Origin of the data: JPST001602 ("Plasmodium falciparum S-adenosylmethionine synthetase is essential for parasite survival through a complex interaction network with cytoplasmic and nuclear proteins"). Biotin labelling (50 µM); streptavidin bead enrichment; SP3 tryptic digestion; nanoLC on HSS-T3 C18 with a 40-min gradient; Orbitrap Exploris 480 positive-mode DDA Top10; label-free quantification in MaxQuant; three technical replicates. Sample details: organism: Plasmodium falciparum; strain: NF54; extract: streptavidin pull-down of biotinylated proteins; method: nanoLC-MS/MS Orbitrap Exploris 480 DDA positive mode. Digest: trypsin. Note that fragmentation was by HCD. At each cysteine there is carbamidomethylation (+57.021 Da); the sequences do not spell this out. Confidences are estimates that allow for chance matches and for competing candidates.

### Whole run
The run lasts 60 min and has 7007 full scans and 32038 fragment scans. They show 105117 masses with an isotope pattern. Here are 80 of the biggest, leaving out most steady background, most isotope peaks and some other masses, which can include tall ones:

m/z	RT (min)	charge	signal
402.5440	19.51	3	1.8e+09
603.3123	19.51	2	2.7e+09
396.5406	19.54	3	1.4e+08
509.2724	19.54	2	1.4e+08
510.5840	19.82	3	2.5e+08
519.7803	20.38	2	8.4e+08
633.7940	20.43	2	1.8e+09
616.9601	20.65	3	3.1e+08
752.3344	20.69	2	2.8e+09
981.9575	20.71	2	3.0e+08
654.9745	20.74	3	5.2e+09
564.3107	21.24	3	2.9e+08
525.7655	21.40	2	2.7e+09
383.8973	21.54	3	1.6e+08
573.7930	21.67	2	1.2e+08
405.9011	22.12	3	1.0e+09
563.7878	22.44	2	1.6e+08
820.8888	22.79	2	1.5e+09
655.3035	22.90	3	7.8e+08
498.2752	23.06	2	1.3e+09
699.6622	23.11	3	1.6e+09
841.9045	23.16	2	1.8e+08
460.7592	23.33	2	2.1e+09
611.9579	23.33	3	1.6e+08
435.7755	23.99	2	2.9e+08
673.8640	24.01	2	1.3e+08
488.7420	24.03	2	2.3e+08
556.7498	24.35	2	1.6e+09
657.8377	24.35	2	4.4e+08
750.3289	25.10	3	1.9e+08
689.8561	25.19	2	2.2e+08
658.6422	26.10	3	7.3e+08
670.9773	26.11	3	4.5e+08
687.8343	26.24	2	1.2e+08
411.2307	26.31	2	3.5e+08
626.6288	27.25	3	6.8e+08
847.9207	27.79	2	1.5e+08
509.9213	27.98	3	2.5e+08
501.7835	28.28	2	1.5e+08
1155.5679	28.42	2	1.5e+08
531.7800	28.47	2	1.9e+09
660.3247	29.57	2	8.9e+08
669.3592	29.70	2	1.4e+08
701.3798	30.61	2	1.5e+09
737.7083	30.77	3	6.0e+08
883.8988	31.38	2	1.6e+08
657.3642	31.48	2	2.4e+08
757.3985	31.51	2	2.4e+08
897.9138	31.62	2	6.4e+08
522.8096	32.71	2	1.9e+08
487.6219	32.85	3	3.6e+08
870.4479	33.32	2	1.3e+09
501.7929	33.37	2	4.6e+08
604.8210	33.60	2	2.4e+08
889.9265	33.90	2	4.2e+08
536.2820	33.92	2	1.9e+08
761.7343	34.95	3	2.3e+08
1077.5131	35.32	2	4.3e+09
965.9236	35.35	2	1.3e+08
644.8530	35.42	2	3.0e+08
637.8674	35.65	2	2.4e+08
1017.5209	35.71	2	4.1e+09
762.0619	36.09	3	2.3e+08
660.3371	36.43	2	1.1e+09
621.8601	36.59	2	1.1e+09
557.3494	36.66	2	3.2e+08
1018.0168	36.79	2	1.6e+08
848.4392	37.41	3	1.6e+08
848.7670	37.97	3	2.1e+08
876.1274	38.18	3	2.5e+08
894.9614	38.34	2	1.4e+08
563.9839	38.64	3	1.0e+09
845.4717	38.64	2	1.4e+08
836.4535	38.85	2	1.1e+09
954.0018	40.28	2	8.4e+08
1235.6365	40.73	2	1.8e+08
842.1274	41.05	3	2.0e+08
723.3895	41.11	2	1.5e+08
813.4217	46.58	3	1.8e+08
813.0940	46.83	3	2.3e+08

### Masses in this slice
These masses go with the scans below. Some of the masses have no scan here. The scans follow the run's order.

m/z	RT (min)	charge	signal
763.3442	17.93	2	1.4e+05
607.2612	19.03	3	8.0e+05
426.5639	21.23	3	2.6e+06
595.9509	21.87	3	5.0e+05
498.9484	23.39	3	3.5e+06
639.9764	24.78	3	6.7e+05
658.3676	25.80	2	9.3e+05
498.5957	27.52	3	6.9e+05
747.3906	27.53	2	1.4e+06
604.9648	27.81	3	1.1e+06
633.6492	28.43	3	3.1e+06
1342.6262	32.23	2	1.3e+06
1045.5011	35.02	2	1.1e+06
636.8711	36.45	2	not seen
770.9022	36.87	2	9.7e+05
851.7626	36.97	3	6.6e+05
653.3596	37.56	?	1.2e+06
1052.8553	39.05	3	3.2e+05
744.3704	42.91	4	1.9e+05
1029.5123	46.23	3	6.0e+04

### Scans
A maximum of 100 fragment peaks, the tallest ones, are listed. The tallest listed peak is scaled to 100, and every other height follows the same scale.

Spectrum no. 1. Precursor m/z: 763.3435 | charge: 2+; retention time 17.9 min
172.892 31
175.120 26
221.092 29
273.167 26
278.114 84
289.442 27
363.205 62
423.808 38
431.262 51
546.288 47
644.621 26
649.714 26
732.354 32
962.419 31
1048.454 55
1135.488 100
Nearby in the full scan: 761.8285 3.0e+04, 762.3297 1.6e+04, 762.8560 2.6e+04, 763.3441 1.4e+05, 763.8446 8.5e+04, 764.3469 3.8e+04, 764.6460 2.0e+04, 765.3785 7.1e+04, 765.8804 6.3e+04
Candidate peptides:
1. YGGISSNDGEDGNIK | 99%
Annotation:
b2: 221.09
b3: 278.11
y4: 431.26
y5: 546.29
y7: 732.35
y10: 1048.45
y11: 1135.49

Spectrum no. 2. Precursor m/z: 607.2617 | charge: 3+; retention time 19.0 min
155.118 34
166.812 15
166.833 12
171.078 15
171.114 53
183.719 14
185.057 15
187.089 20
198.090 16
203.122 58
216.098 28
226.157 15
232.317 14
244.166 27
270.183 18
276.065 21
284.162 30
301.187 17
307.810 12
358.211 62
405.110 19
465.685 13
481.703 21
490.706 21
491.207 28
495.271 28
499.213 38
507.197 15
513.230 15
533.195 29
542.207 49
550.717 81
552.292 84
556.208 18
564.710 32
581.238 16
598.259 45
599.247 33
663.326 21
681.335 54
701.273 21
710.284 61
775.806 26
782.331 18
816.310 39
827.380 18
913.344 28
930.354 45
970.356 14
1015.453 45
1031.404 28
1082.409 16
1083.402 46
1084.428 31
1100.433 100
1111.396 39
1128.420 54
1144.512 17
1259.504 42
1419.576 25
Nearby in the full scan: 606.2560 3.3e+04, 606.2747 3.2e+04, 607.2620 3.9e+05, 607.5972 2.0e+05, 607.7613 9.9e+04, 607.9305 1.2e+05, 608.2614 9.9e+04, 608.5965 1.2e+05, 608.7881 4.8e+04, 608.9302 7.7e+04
Candidate peptides:
1. GIVMCDESTNCDYKK | 99%
Annotation:
b2: 171.11
b3: 270.18
y11-H2O²⁺: 701.27
y11²⁺: 710.28
y12²⁺: 775.81
y6: 827.38
y8: 1015.45
y9: 1144.51
y11: 1419.58

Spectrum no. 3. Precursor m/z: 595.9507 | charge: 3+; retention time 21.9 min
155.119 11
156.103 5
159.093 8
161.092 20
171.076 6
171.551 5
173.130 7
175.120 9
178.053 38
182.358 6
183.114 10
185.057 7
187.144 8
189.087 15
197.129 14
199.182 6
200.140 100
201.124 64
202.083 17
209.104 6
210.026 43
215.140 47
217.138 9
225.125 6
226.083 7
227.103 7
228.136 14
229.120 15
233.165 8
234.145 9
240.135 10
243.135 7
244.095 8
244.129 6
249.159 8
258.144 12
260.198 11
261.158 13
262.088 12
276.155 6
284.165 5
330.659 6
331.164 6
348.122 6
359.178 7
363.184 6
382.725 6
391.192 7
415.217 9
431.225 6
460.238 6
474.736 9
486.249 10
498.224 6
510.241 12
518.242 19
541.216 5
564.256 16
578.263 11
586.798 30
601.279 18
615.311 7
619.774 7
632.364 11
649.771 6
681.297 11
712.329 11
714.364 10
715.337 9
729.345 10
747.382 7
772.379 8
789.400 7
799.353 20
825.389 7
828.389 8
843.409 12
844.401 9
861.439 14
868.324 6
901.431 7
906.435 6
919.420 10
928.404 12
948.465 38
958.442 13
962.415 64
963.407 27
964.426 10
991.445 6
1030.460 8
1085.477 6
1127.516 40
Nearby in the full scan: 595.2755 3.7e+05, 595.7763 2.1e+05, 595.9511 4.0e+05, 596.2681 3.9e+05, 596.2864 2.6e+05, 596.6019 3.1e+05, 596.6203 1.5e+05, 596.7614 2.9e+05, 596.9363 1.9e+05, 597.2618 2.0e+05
Candidate peptides:
1. DIEKENVDEIDAHMK | 90%
Annotation:
a2: 201.12
b2: 229.12
y3: 415.22
y5: 601.28
y6: 714.36
b6: 729.35
y7-H2O: 825.39
y7: 843.41
y8: 958.44

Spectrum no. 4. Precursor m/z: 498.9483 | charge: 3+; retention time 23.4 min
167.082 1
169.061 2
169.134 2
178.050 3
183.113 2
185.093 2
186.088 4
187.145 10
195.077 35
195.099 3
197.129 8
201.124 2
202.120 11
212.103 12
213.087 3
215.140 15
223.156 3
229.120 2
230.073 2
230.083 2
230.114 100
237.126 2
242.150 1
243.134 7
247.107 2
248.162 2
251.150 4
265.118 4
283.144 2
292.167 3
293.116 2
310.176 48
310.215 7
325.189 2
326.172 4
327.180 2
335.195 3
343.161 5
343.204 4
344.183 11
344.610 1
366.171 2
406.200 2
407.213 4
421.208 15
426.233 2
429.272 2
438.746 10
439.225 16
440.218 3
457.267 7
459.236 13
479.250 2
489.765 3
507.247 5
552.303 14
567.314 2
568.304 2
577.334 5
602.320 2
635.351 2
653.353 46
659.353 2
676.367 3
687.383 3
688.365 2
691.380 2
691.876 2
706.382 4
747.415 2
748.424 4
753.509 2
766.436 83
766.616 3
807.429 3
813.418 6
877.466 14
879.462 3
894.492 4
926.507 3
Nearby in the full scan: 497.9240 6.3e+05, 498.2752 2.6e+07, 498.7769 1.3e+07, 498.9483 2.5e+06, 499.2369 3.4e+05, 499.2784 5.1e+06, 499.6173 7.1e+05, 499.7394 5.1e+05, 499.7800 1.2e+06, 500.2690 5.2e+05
Candidate peptides:
1. INDLIIHQNVSTK | 50%
Annotation:
y2: 248.16
y3: 335.20
b3: 343.16
y7²⁺: 407.21
b4-NH3: 439.23
b5-NH3: 552.30
y6: 676.37
y12²⁺: 691.38
y12²⁺+i: 691.88
y7: 813.42
y8: 926.51

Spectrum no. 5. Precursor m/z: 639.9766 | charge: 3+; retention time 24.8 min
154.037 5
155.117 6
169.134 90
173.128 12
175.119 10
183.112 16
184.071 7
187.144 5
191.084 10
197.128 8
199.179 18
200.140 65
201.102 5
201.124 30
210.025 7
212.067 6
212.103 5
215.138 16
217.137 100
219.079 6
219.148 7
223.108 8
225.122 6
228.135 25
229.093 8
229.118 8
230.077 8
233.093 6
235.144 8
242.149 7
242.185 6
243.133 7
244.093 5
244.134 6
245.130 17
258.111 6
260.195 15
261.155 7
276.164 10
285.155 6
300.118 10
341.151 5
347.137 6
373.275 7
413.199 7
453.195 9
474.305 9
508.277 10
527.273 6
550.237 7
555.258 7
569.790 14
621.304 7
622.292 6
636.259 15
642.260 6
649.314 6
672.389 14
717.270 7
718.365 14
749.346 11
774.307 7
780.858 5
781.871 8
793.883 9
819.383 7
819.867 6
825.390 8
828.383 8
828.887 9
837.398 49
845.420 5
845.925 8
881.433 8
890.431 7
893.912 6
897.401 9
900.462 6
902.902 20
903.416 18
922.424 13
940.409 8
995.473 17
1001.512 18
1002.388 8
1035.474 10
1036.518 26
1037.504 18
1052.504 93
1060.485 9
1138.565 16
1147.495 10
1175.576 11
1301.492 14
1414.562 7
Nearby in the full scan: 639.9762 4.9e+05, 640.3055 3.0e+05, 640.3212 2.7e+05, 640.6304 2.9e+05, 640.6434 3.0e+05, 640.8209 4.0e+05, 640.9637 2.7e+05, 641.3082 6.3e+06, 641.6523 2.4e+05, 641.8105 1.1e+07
Candidate peptides:
1. IMSSTMEHTNNPSDLIK | 99%
Annotation:
y3²⁺: 187.14
a2: 217.14
y2-H2O: 242.19
b2: 245.13
y2: 260.20
internal PSD: 300.12
y3: 373.28
internal PSDL: 413.20
y10²⁺: 569.79
y6: 672.39
y14²⁺: 793.88
y15-H2O²⁺: 828.38
y15-NH3²⁺: 828.89
y15²⁺: 837.40
y16-H2O²⁺: 893.91
y8: 900.46
y16²⁺: 902.90
y9: 1001.51
y10: 1138.57
Further peaks fit a co-eluting peptide: NIGNYEDVSIR (2+), giving y1 175.12, b3 285.16, y6 718.37, y7 881.43, y8 995.47

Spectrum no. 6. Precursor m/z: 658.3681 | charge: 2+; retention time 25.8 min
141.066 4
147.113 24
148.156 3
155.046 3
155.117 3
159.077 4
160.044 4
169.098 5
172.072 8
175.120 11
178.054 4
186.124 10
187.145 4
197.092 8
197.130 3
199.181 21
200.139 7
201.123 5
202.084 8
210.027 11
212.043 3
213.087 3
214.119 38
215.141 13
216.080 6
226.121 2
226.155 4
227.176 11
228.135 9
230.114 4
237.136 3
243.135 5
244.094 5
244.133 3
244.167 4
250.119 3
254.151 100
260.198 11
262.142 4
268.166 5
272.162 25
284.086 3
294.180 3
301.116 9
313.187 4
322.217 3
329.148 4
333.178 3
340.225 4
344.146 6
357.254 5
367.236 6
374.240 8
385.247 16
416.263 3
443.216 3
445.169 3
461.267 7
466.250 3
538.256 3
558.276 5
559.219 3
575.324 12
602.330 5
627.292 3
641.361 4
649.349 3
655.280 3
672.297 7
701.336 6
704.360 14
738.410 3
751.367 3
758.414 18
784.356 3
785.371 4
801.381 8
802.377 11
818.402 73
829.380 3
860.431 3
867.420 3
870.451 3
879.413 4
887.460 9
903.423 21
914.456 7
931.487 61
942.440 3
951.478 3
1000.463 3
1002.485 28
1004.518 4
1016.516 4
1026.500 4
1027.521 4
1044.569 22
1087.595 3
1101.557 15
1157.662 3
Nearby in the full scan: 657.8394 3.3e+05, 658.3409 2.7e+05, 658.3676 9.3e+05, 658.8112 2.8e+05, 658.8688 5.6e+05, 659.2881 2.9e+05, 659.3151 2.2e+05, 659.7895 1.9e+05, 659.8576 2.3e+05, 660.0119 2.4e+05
Candidate peptides:
1. GTLLINENSNIK | 99%
Annotation:
b2-H2O: 141.07
y1: 147.11
b2: 159.08
internal TL-CO: 187.15
internal TL-H2O: 197.13
internal LL-CO: 199.18
internal IN-CO: 200.14
internal NS: 202.08
internal TL: 215.14
internal LL: 227.18
internal IN: 228.14
internal NE: 244.09
a3: 244.17
b3-H2O: 254.15
y2: 260.20
b3: 272.16
b4-H2O: 367.24
y3: 374.24
b4: 385.25
internal NENS: 445.17
y8²⁺: 466.25
y5: 575.32
y6: 704.36
y7-NH3: 801.38
y7: 818.40
y8-NH3: 914.46
y8: 931.49
y9: 1044.57
y10: 1157.66
Further peaks fit a co-eluting peptide: VNVDEVGGEALGR (2+), giving y1 175.12, b2 214.12, b3 313.19, y4 416.26, y6 602.33, y8 758.41, y9 887.46, y10 1002.49, y11 1101.56

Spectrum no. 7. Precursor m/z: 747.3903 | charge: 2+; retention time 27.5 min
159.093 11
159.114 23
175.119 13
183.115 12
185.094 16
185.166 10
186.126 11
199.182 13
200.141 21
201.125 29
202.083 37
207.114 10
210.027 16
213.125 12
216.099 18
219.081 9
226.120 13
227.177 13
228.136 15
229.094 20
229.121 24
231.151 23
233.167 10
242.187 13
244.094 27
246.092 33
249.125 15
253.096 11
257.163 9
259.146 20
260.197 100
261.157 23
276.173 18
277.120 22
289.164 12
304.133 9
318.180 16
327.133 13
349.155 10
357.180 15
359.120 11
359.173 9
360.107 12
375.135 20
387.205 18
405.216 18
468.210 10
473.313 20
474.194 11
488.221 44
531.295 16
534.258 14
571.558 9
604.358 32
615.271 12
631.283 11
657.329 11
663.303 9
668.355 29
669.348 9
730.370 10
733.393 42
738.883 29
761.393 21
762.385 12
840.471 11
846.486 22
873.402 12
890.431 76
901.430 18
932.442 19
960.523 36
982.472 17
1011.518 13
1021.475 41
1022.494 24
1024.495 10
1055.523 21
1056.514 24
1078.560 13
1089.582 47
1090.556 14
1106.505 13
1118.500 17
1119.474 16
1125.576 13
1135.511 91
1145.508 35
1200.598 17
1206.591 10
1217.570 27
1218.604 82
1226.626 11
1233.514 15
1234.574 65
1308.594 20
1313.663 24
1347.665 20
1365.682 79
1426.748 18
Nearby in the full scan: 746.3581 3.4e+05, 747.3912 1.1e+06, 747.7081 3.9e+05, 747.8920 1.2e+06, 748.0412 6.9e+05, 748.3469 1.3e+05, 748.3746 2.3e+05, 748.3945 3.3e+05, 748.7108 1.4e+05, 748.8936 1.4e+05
Candidate peptides:
1. KFEENLEMNVIK | 99%
Annotation:
internal NL-CO: 200.14
internal EN-CO: 216.10
internal NL: 228.14
y2-H2O: 242.19
internal EN: 244.09
internal MN: 246.09
internal FE-CO: 249.13
b2-NH3: 259.15
y2: 260.20
b2: 276.17
internal FE: 277.12
internal ENL: 357.18
internal EMN: 375.14
b3-H2O: 387.21
b3: 405.22
y4: 473.31
internal NLEM: 488.22
b4: 534.26
y5: 604.36
b5-NH3: 631.28
y6: 733.39
precursor-NH3²⁺: 738.88
b6: 761.39
y7: 846.49
b7-NH3: 873.40
b7: 890.43
y8: 960.52
b8: 1021.48
y9: 1089.58
b9-NH3: 1118.50
b9: 1135.51
y10-H2O: 1200.60
a10: 1206.59
b10-NH3: 1217.57
y10: 1218.60
b10: 1234.57
b11: 1347.67
y11: 1365.68
Further peaks fit a co-eluting peptide: IDMNNNILSTNETIHNVGNK (3+), giving b2 229.12, y2 261.16, y3 318.18, y5 531.30, y6 668.36, y10 1125.58, y11 1226.63

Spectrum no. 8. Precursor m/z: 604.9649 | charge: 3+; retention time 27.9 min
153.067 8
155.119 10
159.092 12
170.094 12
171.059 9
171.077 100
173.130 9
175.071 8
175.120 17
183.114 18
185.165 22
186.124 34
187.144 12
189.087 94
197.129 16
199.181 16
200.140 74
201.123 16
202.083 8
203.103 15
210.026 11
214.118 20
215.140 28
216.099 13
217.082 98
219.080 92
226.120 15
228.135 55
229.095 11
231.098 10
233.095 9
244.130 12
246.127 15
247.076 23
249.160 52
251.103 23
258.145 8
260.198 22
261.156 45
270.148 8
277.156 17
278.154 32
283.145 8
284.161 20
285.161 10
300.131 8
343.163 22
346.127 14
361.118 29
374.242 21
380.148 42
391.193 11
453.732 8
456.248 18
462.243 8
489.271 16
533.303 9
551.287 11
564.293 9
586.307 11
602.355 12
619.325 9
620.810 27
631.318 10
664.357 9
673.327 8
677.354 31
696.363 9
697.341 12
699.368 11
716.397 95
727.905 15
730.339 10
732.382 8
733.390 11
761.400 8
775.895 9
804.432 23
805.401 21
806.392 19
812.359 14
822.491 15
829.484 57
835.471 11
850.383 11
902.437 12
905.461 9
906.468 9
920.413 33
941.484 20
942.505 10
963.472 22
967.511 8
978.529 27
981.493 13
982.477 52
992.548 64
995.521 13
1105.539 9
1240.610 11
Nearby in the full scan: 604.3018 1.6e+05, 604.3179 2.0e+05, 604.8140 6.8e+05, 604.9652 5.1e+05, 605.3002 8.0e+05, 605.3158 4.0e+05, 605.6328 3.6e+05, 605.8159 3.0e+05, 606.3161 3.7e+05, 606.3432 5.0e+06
Candidate peptides:
1. DMNVINNAHANVEIMK | 90%
Annotation:
a2: 219.08
b2: 247.08
y2: 278.15
b3: 361.12
y8-H2O²⁺: 462.24
y11²⁺: 620.81
y12²⁺: 677.35
y6: 733.39
y7: 804.43
y8: 941.48
y11: 1240.61

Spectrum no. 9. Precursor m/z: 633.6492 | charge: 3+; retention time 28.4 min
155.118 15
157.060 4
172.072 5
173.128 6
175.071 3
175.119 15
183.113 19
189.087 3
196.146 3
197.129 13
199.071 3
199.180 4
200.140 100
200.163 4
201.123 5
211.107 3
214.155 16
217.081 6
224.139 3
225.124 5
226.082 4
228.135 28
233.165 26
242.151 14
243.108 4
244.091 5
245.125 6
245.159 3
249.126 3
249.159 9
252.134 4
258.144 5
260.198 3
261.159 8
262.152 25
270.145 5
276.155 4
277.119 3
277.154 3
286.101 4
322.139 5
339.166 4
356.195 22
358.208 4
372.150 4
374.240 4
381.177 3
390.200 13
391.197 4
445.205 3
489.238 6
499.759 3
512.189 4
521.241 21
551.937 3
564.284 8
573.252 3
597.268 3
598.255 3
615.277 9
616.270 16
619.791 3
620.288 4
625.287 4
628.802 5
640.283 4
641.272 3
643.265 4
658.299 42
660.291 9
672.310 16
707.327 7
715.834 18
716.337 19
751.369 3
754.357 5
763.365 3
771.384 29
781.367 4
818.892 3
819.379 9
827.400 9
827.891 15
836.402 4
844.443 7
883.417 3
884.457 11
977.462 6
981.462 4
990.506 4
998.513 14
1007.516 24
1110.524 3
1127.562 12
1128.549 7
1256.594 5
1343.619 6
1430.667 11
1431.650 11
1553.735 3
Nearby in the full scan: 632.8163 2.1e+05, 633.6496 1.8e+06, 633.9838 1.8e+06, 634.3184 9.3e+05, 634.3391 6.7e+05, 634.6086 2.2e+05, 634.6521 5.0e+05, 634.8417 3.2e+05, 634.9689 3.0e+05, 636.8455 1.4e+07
Candidate peptides:
1. NLQLSSEENIIHMNEK | 99%
Annotation:
internal SS-H2O: 157.06
internal LS-CO: 173.13
internal SS: 175.07
internal LS-H2O: 183.11
internal SE-CO: 189.09
internal SE-H2O: 199.07
a2: 200.14
internal LS: 201.12
b2-NH3: 211.11
internal LQ-CO: 214.16
internal SE: 217.08
internal EN-H2O: 226.08
b2: 228.14
internal LQ: 242.15
internal EN: 244.09
y2-H2O: 258.14
y2: 276.16
b3-NH3: 339.17
b3: 356.20
y3: 390.20
y8²⁺: 499.76
y4: 521.24
y9²⁺: 564.28
y10-H2O²⁺: 619.79
y10-NH3²⁺: 620.29
y10²⁺: 628.80
y5-H2O: 640.28
y5-NH3: 641.27
y5: 658.30
y11²⁺: 672.31
y12-NH3²⁺: 707.33
y12²⁺: 715.83
y12²⁺+i: 716.34
y6-NH3: 754.36
y13-H2O²⁺: 763.37
y6: 771.38
y14-H2O²⁺: 827.40
y14-NH3²⁺: 827.89
y14²⁺: 836.40
b8-H2O: 883.42
y7: 884.46
y8: 998.51
y9: 1127.56
b10: 1128.55
y10: 1256.59
y11: 1343.62
y12: 1430.67

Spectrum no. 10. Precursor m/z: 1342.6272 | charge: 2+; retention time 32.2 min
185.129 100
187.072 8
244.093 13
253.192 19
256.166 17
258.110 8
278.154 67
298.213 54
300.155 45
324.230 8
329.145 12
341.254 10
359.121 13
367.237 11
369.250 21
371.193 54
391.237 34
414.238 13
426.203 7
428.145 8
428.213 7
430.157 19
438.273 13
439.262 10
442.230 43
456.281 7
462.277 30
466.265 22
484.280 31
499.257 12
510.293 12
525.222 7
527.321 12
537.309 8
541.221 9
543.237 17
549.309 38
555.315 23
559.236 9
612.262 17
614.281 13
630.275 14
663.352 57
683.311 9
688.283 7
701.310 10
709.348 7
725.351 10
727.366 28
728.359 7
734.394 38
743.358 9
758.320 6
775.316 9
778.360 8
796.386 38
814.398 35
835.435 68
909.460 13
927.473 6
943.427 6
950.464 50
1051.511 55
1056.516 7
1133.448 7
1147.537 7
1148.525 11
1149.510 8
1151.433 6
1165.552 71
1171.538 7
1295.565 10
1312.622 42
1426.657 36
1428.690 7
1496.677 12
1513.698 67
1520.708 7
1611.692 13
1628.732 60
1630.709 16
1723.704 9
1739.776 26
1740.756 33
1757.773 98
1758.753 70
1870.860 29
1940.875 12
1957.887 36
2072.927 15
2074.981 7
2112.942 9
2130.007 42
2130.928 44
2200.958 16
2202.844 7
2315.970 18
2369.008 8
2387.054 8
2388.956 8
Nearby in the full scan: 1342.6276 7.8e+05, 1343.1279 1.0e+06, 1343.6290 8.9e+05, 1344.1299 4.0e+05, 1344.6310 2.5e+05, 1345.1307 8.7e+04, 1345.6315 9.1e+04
Candidate peptides:
1. IALADAGDSIEDSNFNTDTANSAIMK | 99%
Annotation:
b2: 185.13
internal AD: 187.07
internal DAG: 244.09
internal ALA: 256.17
internal ADA: 258.11
y2: 278.15
b3: 298.21
internal LAD: 300.16
a4: 341.25
internal DAGD: 359.12
b4: 369.25
internal ALAD: 371.19
y3: 391.24
a5: 456.28
y4: 462.28
b5-H2O: 466.27
b5: 484.28
a6: 527.32
b6-H2O: 537.31
y5: 549.31
b6: 555.32
y6: 663.35
b8-H2O: 709.35
b8: 727.37
y7: 734.39
b9-H2O: 796.39
b9: 814.40
y8: 835.44
b10-H2O: 909.46
b10: 927.47
y9: 950.46
y10: 1051.51
b11: 1056.52
y11-H2O: 1147.54
y11-NH3: 1148.53
y22-H2O²⁺: 1149.51
y11: 1165.55
b12: 1171.54
y12: 1312.62
y13: 1426.66
y14-NH3: 1496.68
y14: 1513.70
y15-NH3: 1611.69
y15: 1628.73
y16-H2O: 1739.78
y16-NH3: 1740.76
y16: 1757.77
y17: 1870.86
y18-NH3: 1940.88
y18: 1957.89
y19: 2072.93
y21: 2200.96
y22: 2315.97
y23-H2O: 2369.01
y23: 2387.05

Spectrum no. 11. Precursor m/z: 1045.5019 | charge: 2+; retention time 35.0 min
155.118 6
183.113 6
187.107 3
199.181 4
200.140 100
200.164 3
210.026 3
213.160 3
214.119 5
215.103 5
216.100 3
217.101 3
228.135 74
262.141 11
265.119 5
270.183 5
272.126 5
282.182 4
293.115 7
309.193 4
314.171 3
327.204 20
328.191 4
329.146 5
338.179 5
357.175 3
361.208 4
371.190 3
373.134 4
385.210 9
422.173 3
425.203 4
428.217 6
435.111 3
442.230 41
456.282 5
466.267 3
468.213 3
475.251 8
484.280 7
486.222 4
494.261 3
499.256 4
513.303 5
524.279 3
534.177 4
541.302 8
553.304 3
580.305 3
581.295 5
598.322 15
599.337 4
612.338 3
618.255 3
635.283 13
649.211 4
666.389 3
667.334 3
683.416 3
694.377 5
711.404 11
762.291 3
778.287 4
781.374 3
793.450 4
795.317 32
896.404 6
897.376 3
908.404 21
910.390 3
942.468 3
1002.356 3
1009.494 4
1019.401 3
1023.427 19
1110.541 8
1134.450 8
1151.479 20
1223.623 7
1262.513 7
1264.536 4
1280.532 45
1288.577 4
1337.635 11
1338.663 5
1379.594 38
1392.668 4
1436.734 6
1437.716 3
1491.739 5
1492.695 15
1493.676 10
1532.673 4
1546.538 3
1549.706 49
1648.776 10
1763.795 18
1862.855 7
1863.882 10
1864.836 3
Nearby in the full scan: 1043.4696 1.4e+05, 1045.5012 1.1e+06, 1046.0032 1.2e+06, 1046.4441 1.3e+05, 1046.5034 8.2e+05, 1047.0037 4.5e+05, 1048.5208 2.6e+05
Candidate peptides:
1. NIVDVGLVEQDICCNVDK | 99%
Annotation:
internal VD-CO: 187.11
a2: 200.14
internal IV: 213.16
internal NV: 214.12
internal VD: 215.10
b2: 228.14
y2: 262.14
internal VGL: 270.18
internal DVG: 272.13
b3-H2O: 309.19
internal VDV: 314.17
b3: 327.20
internal NVD: 329.15
internal VEQ: 357.18
y3: 361.21
internal EQD: 373.13
internal DVGL: 385.21
b4-NH3: 425.20
internal CCN: 435.11
b4: 442.23
y4: 475.25
internal EQDI: 486.22
a5: 513.30
b5-NH3: 524.28
b5: 541.30
b6-H2O: 580.31
b6-NH3: 581.30
b6: 598.32
y5-NH3: 618.26
y5: 635.28
b7-NH3: 694.38
b7: 711.40
y6-NH3: 778.29
b8-NH3: 793.45
y6: 795.32
y7: 908.40
y8: 1023.43
y9-NH3: 1134.45
y9: 1151.48
y10-H2O: 1262.51
y10: 1280.53
y11: 1379.59
b13-H2O: 1437.72
y12: 1492.70
y13-NH3: 1532.67
y13: 1549.71
y14: 1648.78
y15: 1763.80
y16: 1862.86

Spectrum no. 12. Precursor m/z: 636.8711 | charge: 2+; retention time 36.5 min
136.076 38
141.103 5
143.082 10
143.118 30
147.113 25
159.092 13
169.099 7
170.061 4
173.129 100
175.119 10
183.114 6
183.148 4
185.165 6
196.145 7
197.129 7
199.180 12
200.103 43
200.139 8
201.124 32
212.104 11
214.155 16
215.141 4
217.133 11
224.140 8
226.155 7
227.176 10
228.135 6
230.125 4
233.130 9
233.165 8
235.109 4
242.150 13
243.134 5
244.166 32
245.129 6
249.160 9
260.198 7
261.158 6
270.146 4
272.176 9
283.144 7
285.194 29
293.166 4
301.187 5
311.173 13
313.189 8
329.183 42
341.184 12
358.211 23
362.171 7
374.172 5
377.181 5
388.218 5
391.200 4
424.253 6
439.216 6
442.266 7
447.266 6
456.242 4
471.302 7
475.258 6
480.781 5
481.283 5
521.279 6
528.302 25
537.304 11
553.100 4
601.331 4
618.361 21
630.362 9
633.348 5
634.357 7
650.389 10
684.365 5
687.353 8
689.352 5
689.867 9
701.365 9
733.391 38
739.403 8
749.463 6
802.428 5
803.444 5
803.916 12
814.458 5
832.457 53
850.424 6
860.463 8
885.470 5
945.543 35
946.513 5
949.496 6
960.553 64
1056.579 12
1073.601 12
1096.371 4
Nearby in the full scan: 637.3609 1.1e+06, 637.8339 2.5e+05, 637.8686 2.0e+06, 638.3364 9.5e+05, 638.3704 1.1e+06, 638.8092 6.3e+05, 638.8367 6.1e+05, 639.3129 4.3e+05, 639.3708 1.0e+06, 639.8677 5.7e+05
Candidate peptides:
1. AAGIPNVINYLK | 99%
Annotation:
Y immonium: 136.08
b2: 143.08
y1: 147.11
b3: 200.10
internal AGI: 242.15
y2: 260.20
a4: 285.19
internal PNV: 311.17
b4: 313.19
internal INY: 391.20
y8²⁺: 480.78
y8²⁺+i: 481.28
y4: 537.30
y5: 650.39
internal PNVINY: 701.37
y6: 749.46
y8: 960.55

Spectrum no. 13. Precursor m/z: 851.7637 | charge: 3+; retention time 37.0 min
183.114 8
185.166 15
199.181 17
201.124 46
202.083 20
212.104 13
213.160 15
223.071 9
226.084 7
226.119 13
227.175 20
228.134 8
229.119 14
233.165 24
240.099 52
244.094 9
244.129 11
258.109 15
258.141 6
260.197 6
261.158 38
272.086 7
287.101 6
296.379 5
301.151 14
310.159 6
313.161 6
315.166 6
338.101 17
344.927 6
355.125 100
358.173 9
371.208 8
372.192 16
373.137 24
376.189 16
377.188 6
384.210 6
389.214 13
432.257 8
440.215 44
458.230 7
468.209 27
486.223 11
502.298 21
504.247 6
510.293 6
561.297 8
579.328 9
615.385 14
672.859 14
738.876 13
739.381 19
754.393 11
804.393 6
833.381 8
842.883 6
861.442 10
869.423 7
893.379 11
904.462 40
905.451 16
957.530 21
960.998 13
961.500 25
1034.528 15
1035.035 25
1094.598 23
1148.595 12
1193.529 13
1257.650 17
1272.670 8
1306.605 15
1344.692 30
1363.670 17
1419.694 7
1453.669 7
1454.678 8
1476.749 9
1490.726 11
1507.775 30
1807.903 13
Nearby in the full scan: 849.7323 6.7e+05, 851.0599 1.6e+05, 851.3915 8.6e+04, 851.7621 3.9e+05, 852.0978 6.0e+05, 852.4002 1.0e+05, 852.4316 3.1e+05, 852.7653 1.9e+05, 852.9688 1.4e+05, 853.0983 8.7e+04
Candidate peptides:
1. EQDIFISNVYSYHNLDILQNK | 99%
Annotation:
internal IS-H2O: 183.11
internal IL-CO: 199.18
internal IS: 201.12
internal SN: 202.08
internal IL: 227.18
internal NL: 228.13
internal DI: 229.12
b2-H2O: 240.10
internal QD: 244.09
y2-NH3: 244.13
b2: 258.11
y2: 261.16
internal SNV: 301.15
internal ISN: 315.17
b3-H2O: 355.13
y3-NH3: 372.19
b3: 373.14
internal DIF: 376.19
y3: 389.21
b4-H2O: 468.21
b4: 486.22
y4: 502.30
internal QDIF: 504.25
y5: 615.39
y11²⁺: 672.86
y12²⁺: 754.39
y15²⁺: 904.46
y8: 957.53
y16²⁺: 961.00
y16²⁺+i: 961.50
y17²⁺: 1034.53
y17²⁺+i: 1035.04
y9: 1094.60
y19²⁺: 1148.60
y10: 1257.65
y11: 1344.69
y12-NH3: 1490.73
y12: 1507.78
y15: 1807.90

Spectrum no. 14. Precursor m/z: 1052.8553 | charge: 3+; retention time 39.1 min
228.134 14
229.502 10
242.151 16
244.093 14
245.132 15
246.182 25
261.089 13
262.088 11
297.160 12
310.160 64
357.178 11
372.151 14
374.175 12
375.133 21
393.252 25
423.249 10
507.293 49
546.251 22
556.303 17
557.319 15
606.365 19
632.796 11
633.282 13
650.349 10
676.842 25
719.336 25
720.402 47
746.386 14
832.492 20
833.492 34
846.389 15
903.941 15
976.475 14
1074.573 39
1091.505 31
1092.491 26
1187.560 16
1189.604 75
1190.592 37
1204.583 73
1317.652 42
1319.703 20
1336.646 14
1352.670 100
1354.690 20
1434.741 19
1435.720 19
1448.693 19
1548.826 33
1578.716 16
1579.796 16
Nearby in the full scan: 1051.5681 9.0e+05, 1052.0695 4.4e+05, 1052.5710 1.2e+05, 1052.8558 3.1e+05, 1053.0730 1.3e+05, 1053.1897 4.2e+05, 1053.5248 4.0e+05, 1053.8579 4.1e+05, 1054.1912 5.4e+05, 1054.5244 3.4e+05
Candidate peptides: no confident match

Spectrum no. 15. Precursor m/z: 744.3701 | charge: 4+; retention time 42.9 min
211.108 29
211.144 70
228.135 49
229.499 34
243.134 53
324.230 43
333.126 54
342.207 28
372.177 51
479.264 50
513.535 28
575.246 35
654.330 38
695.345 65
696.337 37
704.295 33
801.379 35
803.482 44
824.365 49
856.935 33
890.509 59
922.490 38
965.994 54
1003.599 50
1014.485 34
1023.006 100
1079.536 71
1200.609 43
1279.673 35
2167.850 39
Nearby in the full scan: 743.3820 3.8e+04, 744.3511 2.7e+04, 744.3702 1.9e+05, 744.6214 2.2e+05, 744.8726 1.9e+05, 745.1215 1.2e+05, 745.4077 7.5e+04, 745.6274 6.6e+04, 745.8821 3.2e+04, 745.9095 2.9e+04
Candidate peptides:
1. MSNLEEIIDSLQNAHKDDILSEFANK | 90%
Annotation:
b3: 333.13
internal IID: 342.21
internal LEE: 372.18
y4: 479.26
b5: 575.25
y6: 695.35
b6: 704.30
y15-NH3²⁺: 856.94
y18-NH3²⁺: 1014.49
y18²⁺: 1023.01
y19²⁺: 1079.54
y21²⁺: 1200.61
y11: 1279.67

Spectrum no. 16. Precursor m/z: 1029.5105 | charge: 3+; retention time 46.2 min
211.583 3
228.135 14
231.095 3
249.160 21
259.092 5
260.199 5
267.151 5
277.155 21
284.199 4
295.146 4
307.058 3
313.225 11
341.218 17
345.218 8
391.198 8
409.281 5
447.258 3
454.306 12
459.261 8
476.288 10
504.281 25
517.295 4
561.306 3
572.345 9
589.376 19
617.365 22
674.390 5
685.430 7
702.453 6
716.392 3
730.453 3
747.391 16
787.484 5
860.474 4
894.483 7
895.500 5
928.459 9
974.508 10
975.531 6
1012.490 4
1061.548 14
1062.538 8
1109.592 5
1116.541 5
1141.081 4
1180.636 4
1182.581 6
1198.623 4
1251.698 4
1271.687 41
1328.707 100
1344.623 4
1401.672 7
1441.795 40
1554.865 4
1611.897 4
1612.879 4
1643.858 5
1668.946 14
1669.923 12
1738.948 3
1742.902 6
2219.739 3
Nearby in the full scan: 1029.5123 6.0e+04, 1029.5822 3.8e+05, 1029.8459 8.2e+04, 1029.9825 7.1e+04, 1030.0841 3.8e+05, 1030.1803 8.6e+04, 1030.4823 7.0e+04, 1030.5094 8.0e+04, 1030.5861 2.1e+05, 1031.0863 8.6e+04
Candidate peptides:
1. EELATFDPVDNIVFNMAAGSAPMQLHLR | 60%
Annotation:
a2: 231.10
b2: 259.09
y7: 894.48
y10: 1109.59
y21²⁺: 1141.08
y11: 1180.64
b12: 1344.62
y16: 1742.90
Further peaks fit a co-eluting peptide: LYIGGLLGPLSNITEQELK (2+), giving y2 260.20, b2 277.16, b4 447.26, b5 504.28, y4 517.30, b6 617.37, b7 730.45, y6 747.39, y7 860.47, y8 974.51, y9 1061.55, y11 1271.69, y12 1328.71, y13 1441.80, y14 1554.87, y15 1611.90, b16 1669.92

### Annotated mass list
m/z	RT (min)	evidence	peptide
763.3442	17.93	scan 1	YGGISSNDGEDGNIK
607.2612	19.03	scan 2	GIVMCDESTNCDYKK
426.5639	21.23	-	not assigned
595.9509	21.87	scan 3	DIEKENVDEIDAHMK
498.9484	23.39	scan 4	INDLIIHQNVSTK (uncertain)
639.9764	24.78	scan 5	IMSSTMEHTNNPSDLIK
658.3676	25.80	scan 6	GTLLINENSNIK
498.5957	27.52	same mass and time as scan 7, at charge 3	KFEENLEMNVIK
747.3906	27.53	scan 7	KFEENLEMNVIK
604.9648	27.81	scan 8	DMNVINNAHANVEIMK
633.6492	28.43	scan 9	NLQLSSEENIIHMNEK
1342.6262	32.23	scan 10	IALADAGDSIEDSNFNTDTANSAIMK
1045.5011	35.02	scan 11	NIVDVGLVEQDICCNVDK
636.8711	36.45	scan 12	AAGIPNVINYLK
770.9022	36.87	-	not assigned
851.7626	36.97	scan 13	EQDIFISNVYSYHNLDILQNK
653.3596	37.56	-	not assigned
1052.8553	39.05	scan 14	not assigned
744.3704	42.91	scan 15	MSNLEEIIDSLQNAHKDDILSEFANK
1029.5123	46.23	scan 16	EELATFDPVDNIVFNMAAGSAPMQLHLR (uncertain)